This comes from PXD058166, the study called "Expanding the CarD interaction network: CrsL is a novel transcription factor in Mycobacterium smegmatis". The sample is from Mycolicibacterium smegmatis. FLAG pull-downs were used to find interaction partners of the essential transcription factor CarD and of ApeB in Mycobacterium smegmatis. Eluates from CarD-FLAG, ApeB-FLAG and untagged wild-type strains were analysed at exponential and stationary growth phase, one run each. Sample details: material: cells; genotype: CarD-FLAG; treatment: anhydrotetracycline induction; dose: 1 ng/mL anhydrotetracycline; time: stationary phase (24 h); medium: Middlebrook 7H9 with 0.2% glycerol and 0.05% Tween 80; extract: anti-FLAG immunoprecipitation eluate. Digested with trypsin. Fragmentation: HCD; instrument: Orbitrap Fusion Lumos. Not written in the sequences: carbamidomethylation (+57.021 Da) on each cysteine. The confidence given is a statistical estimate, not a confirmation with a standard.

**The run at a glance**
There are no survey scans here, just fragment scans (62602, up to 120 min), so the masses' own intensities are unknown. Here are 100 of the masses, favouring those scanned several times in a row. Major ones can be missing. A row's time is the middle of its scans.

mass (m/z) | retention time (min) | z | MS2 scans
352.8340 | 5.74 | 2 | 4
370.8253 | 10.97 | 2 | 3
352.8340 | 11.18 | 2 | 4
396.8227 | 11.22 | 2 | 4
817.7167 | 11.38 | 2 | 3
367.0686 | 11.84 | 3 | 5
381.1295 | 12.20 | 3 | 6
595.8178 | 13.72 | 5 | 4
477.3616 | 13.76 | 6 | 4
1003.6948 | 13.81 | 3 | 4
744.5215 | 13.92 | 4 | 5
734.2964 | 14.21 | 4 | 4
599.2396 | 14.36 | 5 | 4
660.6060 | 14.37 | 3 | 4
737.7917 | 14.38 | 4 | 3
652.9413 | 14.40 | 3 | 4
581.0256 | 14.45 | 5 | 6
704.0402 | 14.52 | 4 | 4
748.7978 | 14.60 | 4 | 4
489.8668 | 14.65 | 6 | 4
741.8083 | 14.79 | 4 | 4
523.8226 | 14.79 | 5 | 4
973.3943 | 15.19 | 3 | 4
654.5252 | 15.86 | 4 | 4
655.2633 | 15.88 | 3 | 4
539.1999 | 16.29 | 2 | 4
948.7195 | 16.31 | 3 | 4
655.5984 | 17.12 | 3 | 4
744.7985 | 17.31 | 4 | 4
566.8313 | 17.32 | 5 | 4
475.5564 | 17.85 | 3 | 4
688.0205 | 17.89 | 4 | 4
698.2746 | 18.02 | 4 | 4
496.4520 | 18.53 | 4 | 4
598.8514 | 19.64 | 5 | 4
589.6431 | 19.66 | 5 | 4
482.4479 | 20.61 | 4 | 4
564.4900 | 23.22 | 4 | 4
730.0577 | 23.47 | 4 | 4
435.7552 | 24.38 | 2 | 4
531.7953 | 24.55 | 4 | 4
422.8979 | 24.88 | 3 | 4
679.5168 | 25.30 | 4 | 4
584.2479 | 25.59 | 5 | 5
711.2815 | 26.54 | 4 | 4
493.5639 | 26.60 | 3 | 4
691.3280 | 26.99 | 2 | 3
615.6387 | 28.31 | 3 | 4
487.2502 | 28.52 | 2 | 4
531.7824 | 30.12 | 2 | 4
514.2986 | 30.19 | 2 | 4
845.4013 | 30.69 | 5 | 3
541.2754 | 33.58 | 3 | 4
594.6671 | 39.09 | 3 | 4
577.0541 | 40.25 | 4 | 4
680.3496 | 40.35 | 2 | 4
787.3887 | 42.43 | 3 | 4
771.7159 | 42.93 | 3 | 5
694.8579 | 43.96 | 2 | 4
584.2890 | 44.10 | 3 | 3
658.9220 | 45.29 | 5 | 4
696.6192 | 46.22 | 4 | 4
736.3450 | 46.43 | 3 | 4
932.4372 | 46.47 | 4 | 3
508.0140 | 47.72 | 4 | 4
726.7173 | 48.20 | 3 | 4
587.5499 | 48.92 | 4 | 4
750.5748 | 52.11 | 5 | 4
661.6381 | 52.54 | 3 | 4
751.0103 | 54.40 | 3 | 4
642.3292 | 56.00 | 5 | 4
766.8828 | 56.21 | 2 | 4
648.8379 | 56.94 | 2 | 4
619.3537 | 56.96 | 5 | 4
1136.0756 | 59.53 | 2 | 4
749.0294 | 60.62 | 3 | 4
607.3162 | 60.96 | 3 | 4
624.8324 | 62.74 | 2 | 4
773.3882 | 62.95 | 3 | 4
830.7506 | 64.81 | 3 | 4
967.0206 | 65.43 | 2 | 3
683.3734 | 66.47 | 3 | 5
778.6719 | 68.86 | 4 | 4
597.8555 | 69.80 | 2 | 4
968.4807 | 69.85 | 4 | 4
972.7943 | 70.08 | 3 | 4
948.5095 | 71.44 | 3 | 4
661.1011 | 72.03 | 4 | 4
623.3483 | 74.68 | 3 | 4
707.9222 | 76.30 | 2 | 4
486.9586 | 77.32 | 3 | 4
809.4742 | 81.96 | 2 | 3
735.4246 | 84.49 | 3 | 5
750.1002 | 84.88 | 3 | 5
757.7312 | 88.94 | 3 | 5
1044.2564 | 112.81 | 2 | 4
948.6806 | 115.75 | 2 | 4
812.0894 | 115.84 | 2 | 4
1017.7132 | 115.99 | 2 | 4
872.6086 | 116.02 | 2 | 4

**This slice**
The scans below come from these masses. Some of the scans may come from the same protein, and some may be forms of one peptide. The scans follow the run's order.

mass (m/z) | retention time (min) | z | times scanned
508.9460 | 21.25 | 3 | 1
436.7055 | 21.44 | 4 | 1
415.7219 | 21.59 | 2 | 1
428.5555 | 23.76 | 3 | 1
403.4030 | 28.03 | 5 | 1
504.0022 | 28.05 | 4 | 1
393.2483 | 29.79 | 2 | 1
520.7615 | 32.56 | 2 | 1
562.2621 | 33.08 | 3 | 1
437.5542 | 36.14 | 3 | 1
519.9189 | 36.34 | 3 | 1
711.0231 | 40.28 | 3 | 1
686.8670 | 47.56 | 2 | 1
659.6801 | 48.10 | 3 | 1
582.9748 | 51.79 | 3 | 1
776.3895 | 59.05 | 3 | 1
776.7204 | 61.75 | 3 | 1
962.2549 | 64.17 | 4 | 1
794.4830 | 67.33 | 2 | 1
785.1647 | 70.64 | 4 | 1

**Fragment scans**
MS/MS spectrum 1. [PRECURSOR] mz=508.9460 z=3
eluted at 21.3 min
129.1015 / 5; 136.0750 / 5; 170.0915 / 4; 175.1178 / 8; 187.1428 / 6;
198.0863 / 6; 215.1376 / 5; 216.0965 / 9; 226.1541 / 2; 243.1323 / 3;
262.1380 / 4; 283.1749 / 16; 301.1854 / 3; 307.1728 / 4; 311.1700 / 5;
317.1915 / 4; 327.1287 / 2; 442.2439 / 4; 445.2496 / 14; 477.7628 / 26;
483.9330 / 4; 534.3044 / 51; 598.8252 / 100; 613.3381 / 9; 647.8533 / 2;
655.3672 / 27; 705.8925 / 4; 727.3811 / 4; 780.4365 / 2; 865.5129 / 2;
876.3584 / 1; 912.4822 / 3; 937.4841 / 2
Proposed peptide: GGTLEIARNPAQAAR, secure
What each peak is: 175.1178: y1, 317.1915: y3, 445.2496: y4, 613.3381: y6, 307.1728: y6^2, 727.3811: y7, 442.2439: y8^2, 477.7628: y9^2, 534.3044: y10^2, 598.8252: y11^2, 655.3672: y12^2, 705.8925: y13^2, 216.0965: b3, 912.4822: b9, 937.4841: y9-17, 198.0863: b3-18, 311.1700: b4-18, 780.4365: b8-18, 187.1428: internal TL-28, 215.1376: internal TL, 243.1323: internal LE

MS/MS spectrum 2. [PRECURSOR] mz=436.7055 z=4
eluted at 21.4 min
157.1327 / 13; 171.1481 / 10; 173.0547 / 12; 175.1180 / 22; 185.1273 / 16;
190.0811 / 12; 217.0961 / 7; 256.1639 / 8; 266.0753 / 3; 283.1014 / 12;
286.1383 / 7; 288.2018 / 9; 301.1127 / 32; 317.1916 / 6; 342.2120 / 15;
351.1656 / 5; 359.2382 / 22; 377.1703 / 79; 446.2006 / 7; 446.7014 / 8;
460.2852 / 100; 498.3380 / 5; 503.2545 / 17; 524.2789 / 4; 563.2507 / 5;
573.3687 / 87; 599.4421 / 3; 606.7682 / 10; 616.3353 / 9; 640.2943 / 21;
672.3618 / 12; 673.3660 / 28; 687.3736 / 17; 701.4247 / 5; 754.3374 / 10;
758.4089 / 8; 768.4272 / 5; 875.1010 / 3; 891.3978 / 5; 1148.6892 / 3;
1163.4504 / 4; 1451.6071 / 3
Proposed peptide: FDGLVSAYHNPHCAR, probable
What each peak is: 175.1180: y1, 640.2943: y5, 754.3374: y6, 891.3978: y7, 446.2006: y7^2, 563.2507: y9^2, 606.7682: y10^2
Probable second peptide in the scan: DGQITAIR, 2+, precursor 437.24. Ions: 173.0547: b2, 288.2018: y2, 301.1127: b3, 359.2382: y3, 460.2852: y4, 573.3687: y5, 701.4247: y6

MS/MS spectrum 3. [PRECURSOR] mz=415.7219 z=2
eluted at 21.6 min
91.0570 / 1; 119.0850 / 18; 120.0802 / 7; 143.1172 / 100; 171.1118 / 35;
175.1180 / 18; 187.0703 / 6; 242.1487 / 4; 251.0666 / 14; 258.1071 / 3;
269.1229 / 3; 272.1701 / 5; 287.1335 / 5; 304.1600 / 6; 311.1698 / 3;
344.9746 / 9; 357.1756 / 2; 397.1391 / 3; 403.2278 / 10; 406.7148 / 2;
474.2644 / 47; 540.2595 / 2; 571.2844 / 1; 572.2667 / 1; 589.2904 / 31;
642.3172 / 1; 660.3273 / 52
Proposed peptide: GLADAVER, secure
What each peak is: 175.1180: y1, 304.1600: y2, 403.2278: y3, 474.2644: y4, 589.2904: y5, 660.3273: y6, 171.1118: b2, 242.1487: b3, 357.1756: b4, 287.1335: y2-17, 571.2844: y5-18, 572.2667: y5-17, 642.3172: y6-18, 143.1172: a2, 406.7148: precursor-18^2, 187.0703: internal AD, 258.1071: internal ADA

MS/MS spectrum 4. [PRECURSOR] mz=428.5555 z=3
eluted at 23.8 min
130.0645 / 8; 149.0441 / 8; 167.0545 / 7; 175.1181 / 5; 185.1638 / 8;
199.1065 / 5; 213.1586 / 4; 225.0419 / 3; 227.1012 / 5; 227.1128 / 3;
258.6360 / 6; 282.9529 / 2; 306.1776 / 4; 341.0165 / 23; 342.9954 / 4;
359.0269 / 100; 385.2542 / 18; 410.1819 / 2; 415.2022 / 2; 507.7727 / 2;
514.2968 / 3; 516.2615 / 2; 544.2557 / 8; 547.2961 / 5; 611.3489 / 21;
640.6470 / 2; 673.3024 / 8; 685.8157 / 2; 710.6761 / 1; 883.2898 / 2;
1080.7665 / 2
Proposed peptide: SRNWEPEPLR, secure
What each peak is: 175.1181: y1, 385.2542: y3, 514.2968: y4, 611.3489: y5, 306.1776: y5^2, 544.2557: b4, 673.3024: b5, 227.1128: b2-17, 516.2615: a4

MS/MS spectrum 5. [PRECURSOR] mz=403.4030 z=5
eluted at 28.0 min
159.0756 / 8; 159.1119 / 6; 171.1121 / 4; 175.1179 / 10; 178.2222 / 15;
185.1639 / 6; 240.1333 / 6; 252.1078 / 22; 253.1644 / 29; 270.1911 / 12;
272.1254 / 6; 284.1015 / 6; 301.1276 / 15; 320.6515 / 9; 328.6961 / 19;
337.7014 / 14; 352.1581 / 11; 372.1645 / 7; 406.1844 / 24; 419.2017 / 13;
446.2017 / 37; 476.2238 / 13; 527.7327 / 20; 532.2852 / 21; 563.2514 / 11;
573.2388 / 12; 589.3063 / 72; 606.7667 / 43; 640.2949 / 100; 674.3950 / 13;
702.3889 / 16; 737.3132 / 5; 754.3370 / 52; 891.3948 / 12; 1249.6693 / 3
Compared with scan 2, this peptide measures about 269.19 Da heavier. Recurring here: that scan's y1, y5, y6, y7, y7^2, y9^2 and y10^2.
Proposed peptide: IRFDGLVSAYHNPHCAR, secure
What each peak is: 175.1179: y1, 406.1844: y3, 272.1254: y4^2, 640.2949: y5, 320.6515: y5^2, 754.3370: y6, 891.3948: y7, 446.2017: y7^2, 527.7327: y8^2, 352.1581: y8^3, 563.2514: y9^2, 606.7667: y10^2, 270.1911: b2, 532.2852: b4, 589.3063: b5, 702.3889: b6, 737.3132: y6-17, 253.1644: b2-17, 674.3950: a6, 159.0756: internal SA, 171.1121: internal GL, 252.1078: internal HN, 301.1276: internal YH, 372.1645: internal AYH, 419.2017: internal RFD, 476.2238: internal RFDG

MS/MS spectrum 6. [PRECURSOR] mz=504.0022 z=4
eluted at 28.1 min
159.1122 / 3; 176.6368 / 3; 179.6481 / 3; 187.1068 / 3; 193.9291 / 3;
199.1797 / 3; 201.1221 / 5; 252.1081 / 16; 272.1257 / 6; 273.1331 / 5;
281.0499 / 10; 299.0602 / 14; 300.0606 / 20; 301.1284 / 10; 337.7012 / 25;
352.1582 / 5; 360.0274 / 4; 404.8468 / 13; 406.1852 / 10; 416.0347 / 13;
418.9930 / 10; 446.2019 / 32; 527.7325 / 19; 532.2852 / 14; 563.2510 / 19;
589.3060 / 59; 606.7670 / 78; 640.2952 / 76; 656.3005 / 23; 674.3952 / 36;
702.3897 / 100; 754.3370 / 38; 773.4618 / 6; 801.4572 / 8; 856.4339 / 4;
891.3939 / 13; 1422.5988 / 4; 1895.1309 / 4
The same neutral mass as scan 5, in a different charge state and at about the same time. Shared peaks include scan 5's y5, y6, y7, y7^2, y8^2, y8^3, y9^2 and y10^2.
Proposed peptide: IRFDGLVSAYHNPHCAR, secure
What each peak is: 406.1852: y3, 272.1257: y4^2, 640.2952: y5, 754.3370: y6, 891.3939: y7, 446.2019: y7^2, 527.7325: y8^2, 352.1582: y8^3, 563.2510: y9^2, 606.7670: y10^2, 404.8468: y10^3, 656.3005: y11^2, 532.2852: b4, 589.3060: b5, 702.3897: b6, 801.4572: b7, 674.3952: a6, 773.4618: a7, 159.1122: internal VS-28, 187.1068: internal VS, 252.1081: internal HN, 273.1331: internal YH-28, 301.1284: internal YH

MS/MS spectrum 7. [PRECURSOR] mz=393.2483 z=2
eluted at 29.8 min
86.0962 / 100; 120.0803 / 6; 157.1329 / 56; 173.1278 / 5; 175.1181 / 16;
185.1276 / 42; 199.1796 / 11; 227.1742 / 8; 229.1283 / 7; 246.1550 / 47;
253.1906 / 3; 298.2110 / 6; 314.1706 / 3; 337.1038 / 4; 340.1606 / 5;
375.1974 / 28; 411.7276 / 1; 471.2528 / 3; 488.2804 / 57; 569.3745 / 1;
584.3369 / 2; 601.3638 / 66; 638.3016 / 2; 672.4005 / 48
Proposed peptide: IAILEAR, secure
What each peak is: 175.1181: y1, 246.1550: y2, 375.1974: y3, 488.2804: y4, 601.3638: y5, 672.4005: y6, 185.1276: b2, 298.2110: b3, 229.1283: y2-17, 471.2528: y4-17, 584.3369: y5-17, 157.1329: a2, 199.1796: internal IL-28, 227.1742: internal IL, 314.1706: internal LEA, 86.0962: Imm-L/I

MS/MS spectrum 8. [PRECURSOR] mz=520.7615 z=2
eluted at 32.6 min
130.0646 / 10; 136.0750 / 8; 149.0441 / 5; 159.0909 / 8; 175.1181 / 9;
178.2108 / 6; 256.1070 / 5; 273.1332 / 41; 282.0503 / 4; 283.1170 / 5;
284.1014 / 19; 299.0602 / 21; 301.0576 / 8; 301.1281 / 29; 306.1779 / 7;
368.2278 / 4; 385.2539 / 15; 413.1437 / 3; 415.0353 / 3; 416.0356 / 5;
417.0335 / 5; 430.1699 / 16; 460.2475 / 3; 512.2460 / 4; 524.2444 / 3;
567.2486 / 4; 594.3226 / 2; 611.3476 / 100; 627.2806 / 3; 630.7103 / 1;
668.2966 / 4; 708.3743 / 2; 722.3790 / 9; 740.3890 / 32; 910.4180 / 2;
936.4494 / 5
Against scan 4, this peptide measures about 243.14 Da lighter. Recurring here: that scan's y1, y3, y5 and y5^2. Moved by the same mass: scan 4's b4 to 301.1281 (b2 here), b5 to 430.1699 (b3 here).
Proposed peptide: NWEPEPLR, probable
What each peak is: 175.1181: y1, 385.2539: y3, 611.3476: y5, 306.1779: y5^2, 740.3890: y6, 301.1281: b2, 430.1699: b3, 368.2278: y3-17, 594.3226: y5-17, 722.3790: y6-18, 283.1170: b2-18, 284.1014: b2-17, 413.1437: b3-17, 273.1332: a2, 512.2460: precursor-17^2, 159.0909: Imm-W

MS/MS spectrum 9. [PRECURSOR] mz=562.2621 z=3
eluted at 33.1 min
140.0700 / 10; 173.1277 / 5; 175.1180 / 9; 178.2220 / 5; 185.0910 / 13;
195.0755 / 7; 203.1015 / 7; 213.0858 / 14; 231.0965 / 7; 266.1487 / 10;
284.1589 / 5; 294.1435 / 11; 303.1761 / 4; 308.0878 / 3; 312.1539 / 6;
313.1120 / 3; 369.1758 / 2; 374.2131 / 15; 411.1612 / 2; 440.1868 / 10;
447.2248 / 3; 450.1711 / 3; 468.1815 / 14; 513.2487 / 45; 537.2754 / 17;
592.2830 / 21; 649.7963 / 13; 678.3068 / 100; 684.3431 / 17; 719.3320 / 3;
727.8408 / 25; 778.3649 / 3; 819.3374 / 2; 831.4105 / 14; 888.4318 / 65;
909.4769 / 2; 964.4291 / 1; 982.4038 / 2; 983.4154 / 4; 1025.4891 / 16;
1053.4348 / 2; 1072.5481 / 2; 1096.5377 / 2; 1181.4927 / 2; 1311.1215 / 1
Proposed peptide: ETVGDSAHGFFYAQR, secure
What each peak is: 175.1180: y1, 303.1761: y2, 374.2131: y3, 537.2754: y4, 684.3431: y5, 831.4105: y6, 888.4318: y7, 1025.4891: y8, 513.2487: y8^2, 592.2830: y10^2, 649.7963: y11^2, 678.3068: y12^2, 727.8408: y13^2, 778.3649: y14^2, 231.0965: b2, 719.3320: y13-17^2, 213.0858: b2-18, 312.1539: b3-18, 369.1758: b4-18, 983.4154: b10-18, 203.1015: a2, 411.1612: internal DSAH

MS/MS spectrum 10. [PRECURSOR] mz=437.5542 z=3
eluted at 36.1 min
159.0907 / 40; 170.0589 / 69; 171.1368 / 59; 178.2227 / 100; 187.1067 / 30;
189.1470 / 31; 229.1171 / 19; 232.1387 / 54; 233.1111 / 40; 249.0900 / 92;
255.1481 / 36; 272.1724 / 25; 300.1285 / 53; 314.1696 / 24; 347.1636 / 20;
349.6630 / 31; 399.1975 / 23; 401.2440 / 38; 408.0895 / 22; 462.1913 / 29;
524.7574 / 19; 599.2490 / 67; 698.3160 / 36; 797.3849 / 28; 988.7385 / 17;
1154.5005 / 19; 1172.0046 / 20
Proposed peptide: WLDVVVHDDGR, secure
What each peak is: 232.1387: y2, 347.1636: y3, 462.1913: y4, 599.2490: y5, 300.1285: y5^2, 698.3160: y6, 349.6630: y6^2, 797.3849: y7, 399.1975: y7^2, 272.1724: a2, 314.1696: internal DVV, 159.0907: Imm-W

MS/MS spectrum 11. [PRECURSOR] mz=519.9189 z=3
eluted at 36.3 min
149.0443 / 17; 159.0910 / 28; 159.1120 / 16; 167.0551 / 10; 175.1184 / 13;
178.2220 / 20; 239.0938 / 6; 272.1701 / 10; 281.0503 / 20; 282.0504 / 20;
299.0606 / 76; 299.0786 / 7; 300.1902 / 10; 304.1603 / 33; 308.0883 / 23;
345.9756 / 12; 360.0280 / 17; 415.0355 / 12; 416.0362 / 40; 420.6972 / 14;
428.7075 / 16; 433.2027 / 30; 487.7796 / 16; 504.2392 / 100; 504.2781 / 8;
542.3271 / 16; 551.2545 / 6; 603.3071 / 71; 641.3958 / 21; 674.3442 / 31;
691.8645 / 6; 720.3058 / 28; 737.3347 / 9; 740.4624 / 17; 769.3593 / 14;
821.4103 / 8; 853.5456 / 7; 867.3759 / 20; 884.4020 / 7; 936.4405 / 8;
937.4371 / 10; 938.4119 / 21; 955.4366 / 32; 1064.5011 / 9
Proposed peptide: WGLHQDFAVAEER, secure
What each peak is: 175.1184: y1, 304.1603: y2, 433.2027: y3, 504.2392: y4, 603.3071: y5, 674.3442: y6, 821.4103: y7, 936.4405: y8, 1064.5011: y9, 737.3347: b6, 884.4020: b7, 955.4366: b8, 720.3058: b6-17, 867.3759: b7-17, 937.4371: b8-18, 938.4119: b8-17, 159.0910: Imm-W

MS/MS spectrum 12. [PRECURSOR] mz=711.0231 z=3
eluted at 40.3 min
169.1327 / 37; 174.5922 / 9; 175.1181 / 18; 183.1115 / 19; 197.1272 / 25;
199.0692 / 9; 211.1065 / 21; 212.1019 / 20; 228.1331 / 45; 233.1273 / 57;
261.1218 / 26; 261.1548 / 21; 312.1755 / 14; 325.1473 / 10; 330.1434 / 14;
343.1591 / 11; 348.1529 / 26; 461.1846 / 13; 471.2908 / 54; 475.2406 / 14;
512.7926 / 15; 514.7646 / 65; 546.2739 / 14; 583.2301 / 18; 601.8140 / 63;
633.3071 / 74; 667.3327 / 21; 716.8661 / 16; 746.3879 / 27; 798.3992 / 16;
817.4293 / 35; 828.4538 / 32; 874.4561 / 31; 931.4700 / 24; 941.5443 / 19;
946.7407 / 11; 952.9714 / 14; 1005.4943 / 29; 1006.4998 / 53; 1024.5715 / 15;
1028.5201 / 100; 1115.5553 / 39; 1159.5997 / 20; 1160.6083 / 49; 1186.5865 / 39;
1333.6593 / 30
Proposed peptide: LNEGGEVVFASPNAISAYHR, secure
What each peak is: 175.1181: y1, 312.1755: y2, 475.2406: y3, 546.2739: y4, 633.3071: y5, 746.3879: y6, 817.4293: y7, 931.4700: y8, 1028.5201: y9, 514.7646: y9^2, 1115.5553: y10, 1186.5865: y11, 1333.6593: y12, 667.3327: y12^2, 716.8661: y13^2, 228.1331: b2, 798.3992: b8, 211.1065: b2-17, 583.2301: b6-17, 212.1019: internal PN, 343.1591: internal GGEV

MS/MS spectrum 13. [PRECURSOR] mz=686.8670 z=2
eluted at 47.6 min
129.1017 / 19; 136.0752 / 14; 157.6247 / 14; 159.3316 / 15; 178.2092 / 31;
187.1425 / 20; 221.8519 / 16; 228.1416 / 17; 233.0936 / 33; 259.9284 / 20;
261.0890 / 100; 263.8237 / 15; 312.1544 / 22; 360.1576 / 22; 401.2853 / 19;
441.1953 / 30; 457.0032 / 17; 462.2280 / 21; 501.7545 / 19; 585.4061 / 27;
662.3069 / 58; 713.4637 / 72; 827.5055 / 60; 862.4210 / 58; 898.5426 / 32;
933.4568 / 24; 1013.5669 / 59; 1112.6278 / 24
Proposed peptide: MEVDANGAAILLR, secure
What each peak is: 401.2853: y3, 585.4061: y5, 713.4637: y7, 827.5055: y8, 898.5426: y9, 1013.5669: y10, 1112.6278: y11, 261.0890: b2, 360.1576: b3, 233.0936: a2

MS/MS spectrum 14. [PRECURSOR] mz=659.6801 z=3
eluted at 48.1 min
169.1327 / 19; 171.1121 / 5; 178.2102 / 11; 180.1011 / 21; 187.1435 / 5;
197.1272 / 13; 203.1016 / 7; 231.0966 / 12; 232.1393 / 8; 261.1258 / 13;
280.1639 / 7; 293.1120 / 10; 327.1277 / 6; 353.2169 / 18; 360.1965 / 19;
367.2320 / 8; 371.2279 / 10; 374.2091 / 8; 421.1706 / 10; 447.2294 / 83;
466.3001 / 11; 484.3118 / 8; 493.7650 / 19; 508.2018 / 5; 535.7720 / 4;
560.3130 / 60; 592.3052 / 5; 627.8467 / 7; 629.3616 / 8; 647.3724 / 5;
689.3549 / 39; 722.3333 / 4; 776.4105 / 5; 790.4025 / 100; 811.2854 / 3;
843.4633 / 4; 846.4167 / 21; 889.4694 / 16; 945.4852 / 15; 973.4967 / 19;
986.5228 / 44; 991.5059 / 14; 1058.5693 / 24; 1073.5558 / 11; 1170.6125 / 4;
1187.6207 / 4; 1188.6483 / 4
Proposed peptide: LGVTIYEQSPVTEISQGR, secure
What each peak is: 232.1393: y2, 360.1965: y3, 447.2294: y4, 560.3130: y5, 689.3549: y6, 790.4025: y7, 889.4694: y8, 986.5228: y9, 493.7650: y9^2, 1073.5558: y10, 171.1121: b2, 371.2279: b4, 484.3118: b5, 647.3724: b6, 776.4105: b7, 991.5059: b9, 1187.6207: b11, 592.3052: y11-18^2, 353.2169: b4-18, 466.3001: b5-18, 629.3616: b6-18, 973.4967: b9-18, 169.1327: internal PV-28, 197.1272: internal PV, 203.1016: internal TE-28, 231.0966: internal TE, 293.1120: internal YE, 421.1706: internal YEQ, 508.2018: internal YEQS
Probable second peptide in the scan: LM[+15.9949]LVDVDADALK, 2+, precursor 659.85. Ions: 261.1258: b2, 374.2091: b3, 846.4167: y8, 945.4852: y9, 1058.5693: y10

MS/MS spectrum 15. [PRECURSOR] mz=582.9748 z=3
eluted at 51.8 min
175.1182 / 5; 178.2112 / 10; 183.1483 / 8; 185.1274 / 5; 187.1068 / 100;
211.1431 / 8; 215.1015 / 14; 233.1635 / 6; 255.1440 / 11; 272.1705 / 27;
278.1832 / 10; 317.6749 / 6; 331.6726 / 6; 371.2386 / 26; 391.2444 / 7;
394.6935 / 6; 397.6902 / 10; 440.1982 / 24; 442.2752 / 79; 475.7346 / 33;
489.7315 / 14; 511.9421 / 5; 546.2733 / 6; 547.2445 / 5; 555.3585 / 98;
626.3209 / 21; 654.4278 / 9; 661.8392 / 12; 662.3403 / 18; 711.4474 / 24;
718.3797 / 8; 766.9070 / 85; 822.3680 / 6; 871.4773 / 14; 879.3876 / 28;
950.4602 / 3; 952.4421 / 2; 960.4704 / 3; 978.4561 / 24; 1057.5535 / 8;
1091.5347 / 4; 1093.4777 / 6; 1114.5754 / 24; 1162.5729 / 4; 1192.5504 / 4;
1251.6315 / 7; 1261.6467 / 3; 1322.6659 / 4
Proposed peptide: DVPIAHGWCGVLAVPR, secure
What each peak is: 175.1182: y1, 272.1705: y2, 371.2386: y3, 442.2752: y4, 555.3585: y5, 278.1832: y5^2, 654.4278: y6, 711.4474: y7, 871.4773: y8, 1057.5535: y9, 1114.5754: y10, 1251.6315: y11, 626.3209: y11^2, 1322.6659: y12, 661.8392: y12^2, 718.3797: y13^2, 766.9070: y14^2, 215.1015: b2, 1093.4777: b10, 547.2445: b10^2, 1192.5504: b11, 255.1440: y2-17, 187.1068: a2, 183.1483: internal PI-28, 185.1274: internal IA, 211.1431: internal PI, 662.3403: internal PIAHGW

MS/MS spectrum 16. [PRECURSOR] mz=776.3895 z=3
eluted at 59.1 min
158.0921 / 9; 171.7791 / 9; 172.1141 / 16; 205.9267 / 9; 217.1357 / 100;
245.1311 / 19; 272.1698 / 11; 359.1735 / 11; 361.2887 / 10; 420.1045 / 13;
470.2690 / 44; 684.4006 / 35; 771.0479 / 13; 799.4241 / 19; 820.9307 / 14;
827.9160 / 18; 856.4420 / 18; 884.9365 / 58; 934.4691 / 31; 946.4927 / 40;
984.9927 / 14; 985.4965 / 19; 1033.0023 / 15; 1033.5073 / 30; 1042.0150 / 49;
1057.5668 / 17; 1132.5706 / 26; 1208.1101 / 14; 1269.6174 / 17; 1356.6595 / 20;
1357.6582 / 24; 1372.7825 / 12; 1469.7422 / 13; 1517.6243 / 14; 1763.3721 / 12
Proposed peptide: MLNTVNGQISHWFDTLPTPR, secure
What each peak is: 272.1698: y2, 470.2690: y4, 684.4006: y6, 799.4241: y7, 946.4927: y8, 1132.5706: y9, 1269.6174: y10, 1356.6595: y11, 1469.7422: y12, 827.9160: y14^2, 884.9365: y15^2, 934.4691: y16^2, 984.9927: y17^2, 1042.0150: y18^2, 245.1311: b2, 359.1735: b3, 158.0921: y1-17, 1033.0023: y18-18^2, 1033.5073: y18-17^2, 217.1357: a2, 985.4965: y17^2 iso1, 1357.6582: y11 iso1

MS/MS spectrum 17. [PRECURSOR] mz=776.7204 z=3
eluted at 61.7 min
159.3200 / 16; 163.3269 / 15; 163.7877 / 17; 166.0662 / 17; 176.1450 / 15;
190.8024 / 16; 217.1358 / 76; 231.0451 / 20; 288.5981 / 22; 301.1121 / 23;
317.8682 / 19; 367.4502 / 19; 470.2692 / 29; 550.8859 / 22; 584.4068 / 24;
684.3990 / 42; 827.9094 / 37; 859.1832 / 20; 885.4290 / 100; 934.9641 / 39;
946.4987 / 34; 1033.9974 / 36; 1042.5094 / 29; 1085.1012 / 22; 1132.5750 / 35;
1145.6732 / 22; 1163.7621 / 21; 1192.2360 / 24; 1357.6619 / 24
Against scan 16, the neutral mass is about 0.99 Da heavier. The peaks in common include that scan's y4, y6, y8, y9 and y14^2. Moved by the same mass, divided by the ion's charge: that scan's y15^2 to 885.4290, y16^2 to 934.9641, y18^2 to 1042.5094.
Proposed peptide: MLNTVN[+0.9840]GQISHWFDTLPTPR, probable
What each peak is: 470.2692: y4, 684.3990: y6, 946.4987: y8, 1132.5750: y9, 827.9094: y14^2, 885.4290: y15^2, 934.9641: y16^2, 1042.5094: y18^2, 1033.9974: y18-17^2, 217.1358: a2, 301.1121: internal N[+0.9840]GQ

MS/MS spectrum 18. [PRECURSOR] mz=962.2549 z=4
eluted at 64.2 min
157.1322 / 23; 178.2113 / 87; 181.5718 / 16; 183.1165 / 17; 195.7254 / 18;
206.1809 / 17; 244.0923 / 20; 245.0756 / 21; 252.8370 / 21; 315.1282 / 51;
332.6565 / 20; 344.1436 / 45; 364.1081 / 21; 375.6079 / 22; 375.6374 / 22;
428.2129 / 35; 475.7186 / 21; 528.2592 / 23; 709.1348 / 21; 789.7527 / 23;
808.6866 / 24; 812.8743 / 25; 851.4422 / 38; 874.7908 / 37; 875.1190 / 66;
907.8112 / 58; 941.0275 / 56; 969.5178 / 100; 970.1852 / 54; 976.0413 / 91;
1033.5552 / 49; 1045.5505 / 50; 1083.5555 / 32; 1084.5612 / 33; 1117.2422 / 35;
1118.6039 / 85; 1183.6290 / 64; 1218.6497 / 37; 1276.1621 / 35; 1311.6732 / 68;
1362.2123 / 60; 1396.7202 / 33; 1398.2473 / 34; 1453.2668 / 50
Proposed peptide: ALNEAVDEVIAVADAEGIDAGAVKGGTLEIARNPAQAAR, probable
What each peak is: 976.0413: y20^2, 1033.5552: y21^2, 1118.6039: y23^2, 1218.6497: y25^2, 1276.1621: y26^2, 1311.6732: y27^2, 874.7908: y27^3, 907.8112: y28^3, 1396.7202: y29^2, 1453.2668: y30^2, 1083.5555: y33^3, 428.2129: b4, 157.1322: a2, 244.0923: internal DAG, 315.1282: internal NEA, 344.1436: internal VDE, 875.1190: y27^3 iso1

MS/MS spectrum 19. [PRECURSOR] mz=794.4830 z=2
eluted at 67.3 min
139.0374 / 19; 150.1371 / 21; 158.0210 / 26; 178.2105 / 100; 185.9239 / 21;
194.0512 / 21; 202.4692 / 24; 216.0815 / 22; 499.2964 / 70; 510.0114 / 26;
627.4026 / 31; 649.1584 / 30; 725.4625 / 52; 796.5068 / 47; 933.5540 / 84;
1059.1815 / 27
Proposed peptide: LLTDVLHAILPQVR, probable
What each peak is: 499.2964: y4, 725.4625: y6, 796.5068: y7, 933.5540: y8

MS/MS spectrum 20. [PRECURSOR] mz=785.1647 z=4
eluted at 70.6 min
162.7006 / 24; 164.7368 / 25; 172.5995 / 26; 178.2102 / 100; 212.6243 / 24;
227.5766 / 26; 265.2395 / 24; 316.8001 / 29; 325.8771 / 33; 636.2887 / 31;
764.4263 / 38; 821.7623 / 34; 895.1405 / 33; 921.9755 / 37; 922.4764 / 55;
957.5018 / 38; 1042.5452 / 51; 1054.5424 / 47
Relative to scan 18, the neutral mass is about 708.36 Da lighter. Moved by the same mass, divided by the ion's charge: scan 18's y23^2 to 764.4263 (y16^2 here), y26^2 to 921.9755 (y19^2 here), y27^2 to 957.5018 (y20^2 here), y29^2 to 1042.5452 (y22^2 here).
Proposed peptide: ALNEAVDEVIAVADAEGIDAGAVKGGTLEIAR, uncertain
What each peak is: 764.4263: y16^2, 921.9755: y19^2, 957.5018: y20^2, 1042.5452: y22^2, 1054.5424: b10, 922.4764: y19^2 iso1

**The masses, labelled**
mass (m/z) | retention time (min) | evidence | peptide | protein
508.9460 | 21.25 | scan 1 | GGTLEIARNPAQAAR | FAD dependent oxidoreductase (I7FN36)
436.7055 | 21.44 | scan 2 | FDGLVSAYHNPHCAR | FAD dependent oxidoreductase (I7FN36)
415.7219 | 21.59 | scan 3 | GLADAVER | FAD dependent oxidoreductase (I7FN36)
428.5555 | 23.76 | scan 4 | SRNWEPEPLR | FAD dependent oxidoreductase (I7FN36)
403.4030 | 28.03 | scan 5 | IRFDGLVSAYHNPHCAR | FAD dependent oxidoreductase (I7FN36)
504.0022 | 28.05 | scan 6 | IRFDGLVSAYHNPHCAR | FAD dependent oxidoreductase (I7FN36)
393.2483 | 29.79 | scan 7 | IAILEAR | FAD dependent oxidoreductase (I7FN36)
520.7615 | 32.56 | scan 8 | NWEPEPLR | FAD dependent oxidoreductase (I7FN36)
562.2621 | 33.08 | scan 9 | ETVGDSAHGFFYAQR | FAD dependent oxidoreductase (I7FN36)
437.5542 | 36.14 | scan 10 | WLDVVVHDDGR | pdtaS
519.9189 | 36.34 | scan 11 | WGLHQDFAVAEER | DUF4328 domain-containing protein (I7GAT1)
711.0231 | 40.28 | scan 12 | LNEGGEVVFASPNAISAYHR | pdtaS
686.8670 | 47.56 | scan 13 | MEVDANGAAILLR | pdtaS
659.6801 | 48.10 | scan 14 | LGVTIYEQSPVTEISQGR | FAD dependent oxidoreductase (I7FN36)
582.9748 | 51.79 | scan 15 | DVPIAHGWCGVLAVPR | FAD dependent oxidoreductase (I7FN36)
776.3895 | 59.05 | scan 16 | MLNTVNGQISHWFDTLPTPR | FAD dependent oxidoreductase (I7FN36)
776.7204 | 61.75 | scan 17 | MLNTVN[+0.9840]GQISHWFDTLPTPR | FAD dependent oxidoreductase (I7FN36)
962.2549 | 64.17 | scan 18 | ALNEAVDEVIAVADAEGIDAGAVKGGTLEIARNPAQAAR | FAD dependent oxidoreductase (I7FN36)
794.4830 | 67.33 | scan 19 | LLTDVLHAILPQVR | FAD dependent oxidoreductase (I7FN36)
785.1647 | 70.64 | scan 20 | ALNEAVDEVIAVADAEGIDAGAVKGGTLEIAR (uncertain) | FAD dependent oxidoreductase (I7FN36), if the peptide is right

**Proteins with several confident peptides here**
- Scans 1, 2, 3, 4, 5, 6, 7, 8, 9, 14, 15, 16, 17, 18 and 19: 13 peptides of FAD dependent oxidoreductase (MSMEI_6299, I7FN36). These scans cover residues 1-20, 56-62, 102-140, 167-183, 192-217, 275-289, 323-352 and 408-417 of its 457 residues. Scan 20 may belong here too.
- Scans 10, 12 and 13: 3 peptides of Sensor histidine kinase PdtaS (pdtaS, A0QTP6). These scans cover residues 183-202, 247-259 and 432-442 of its 499 residues.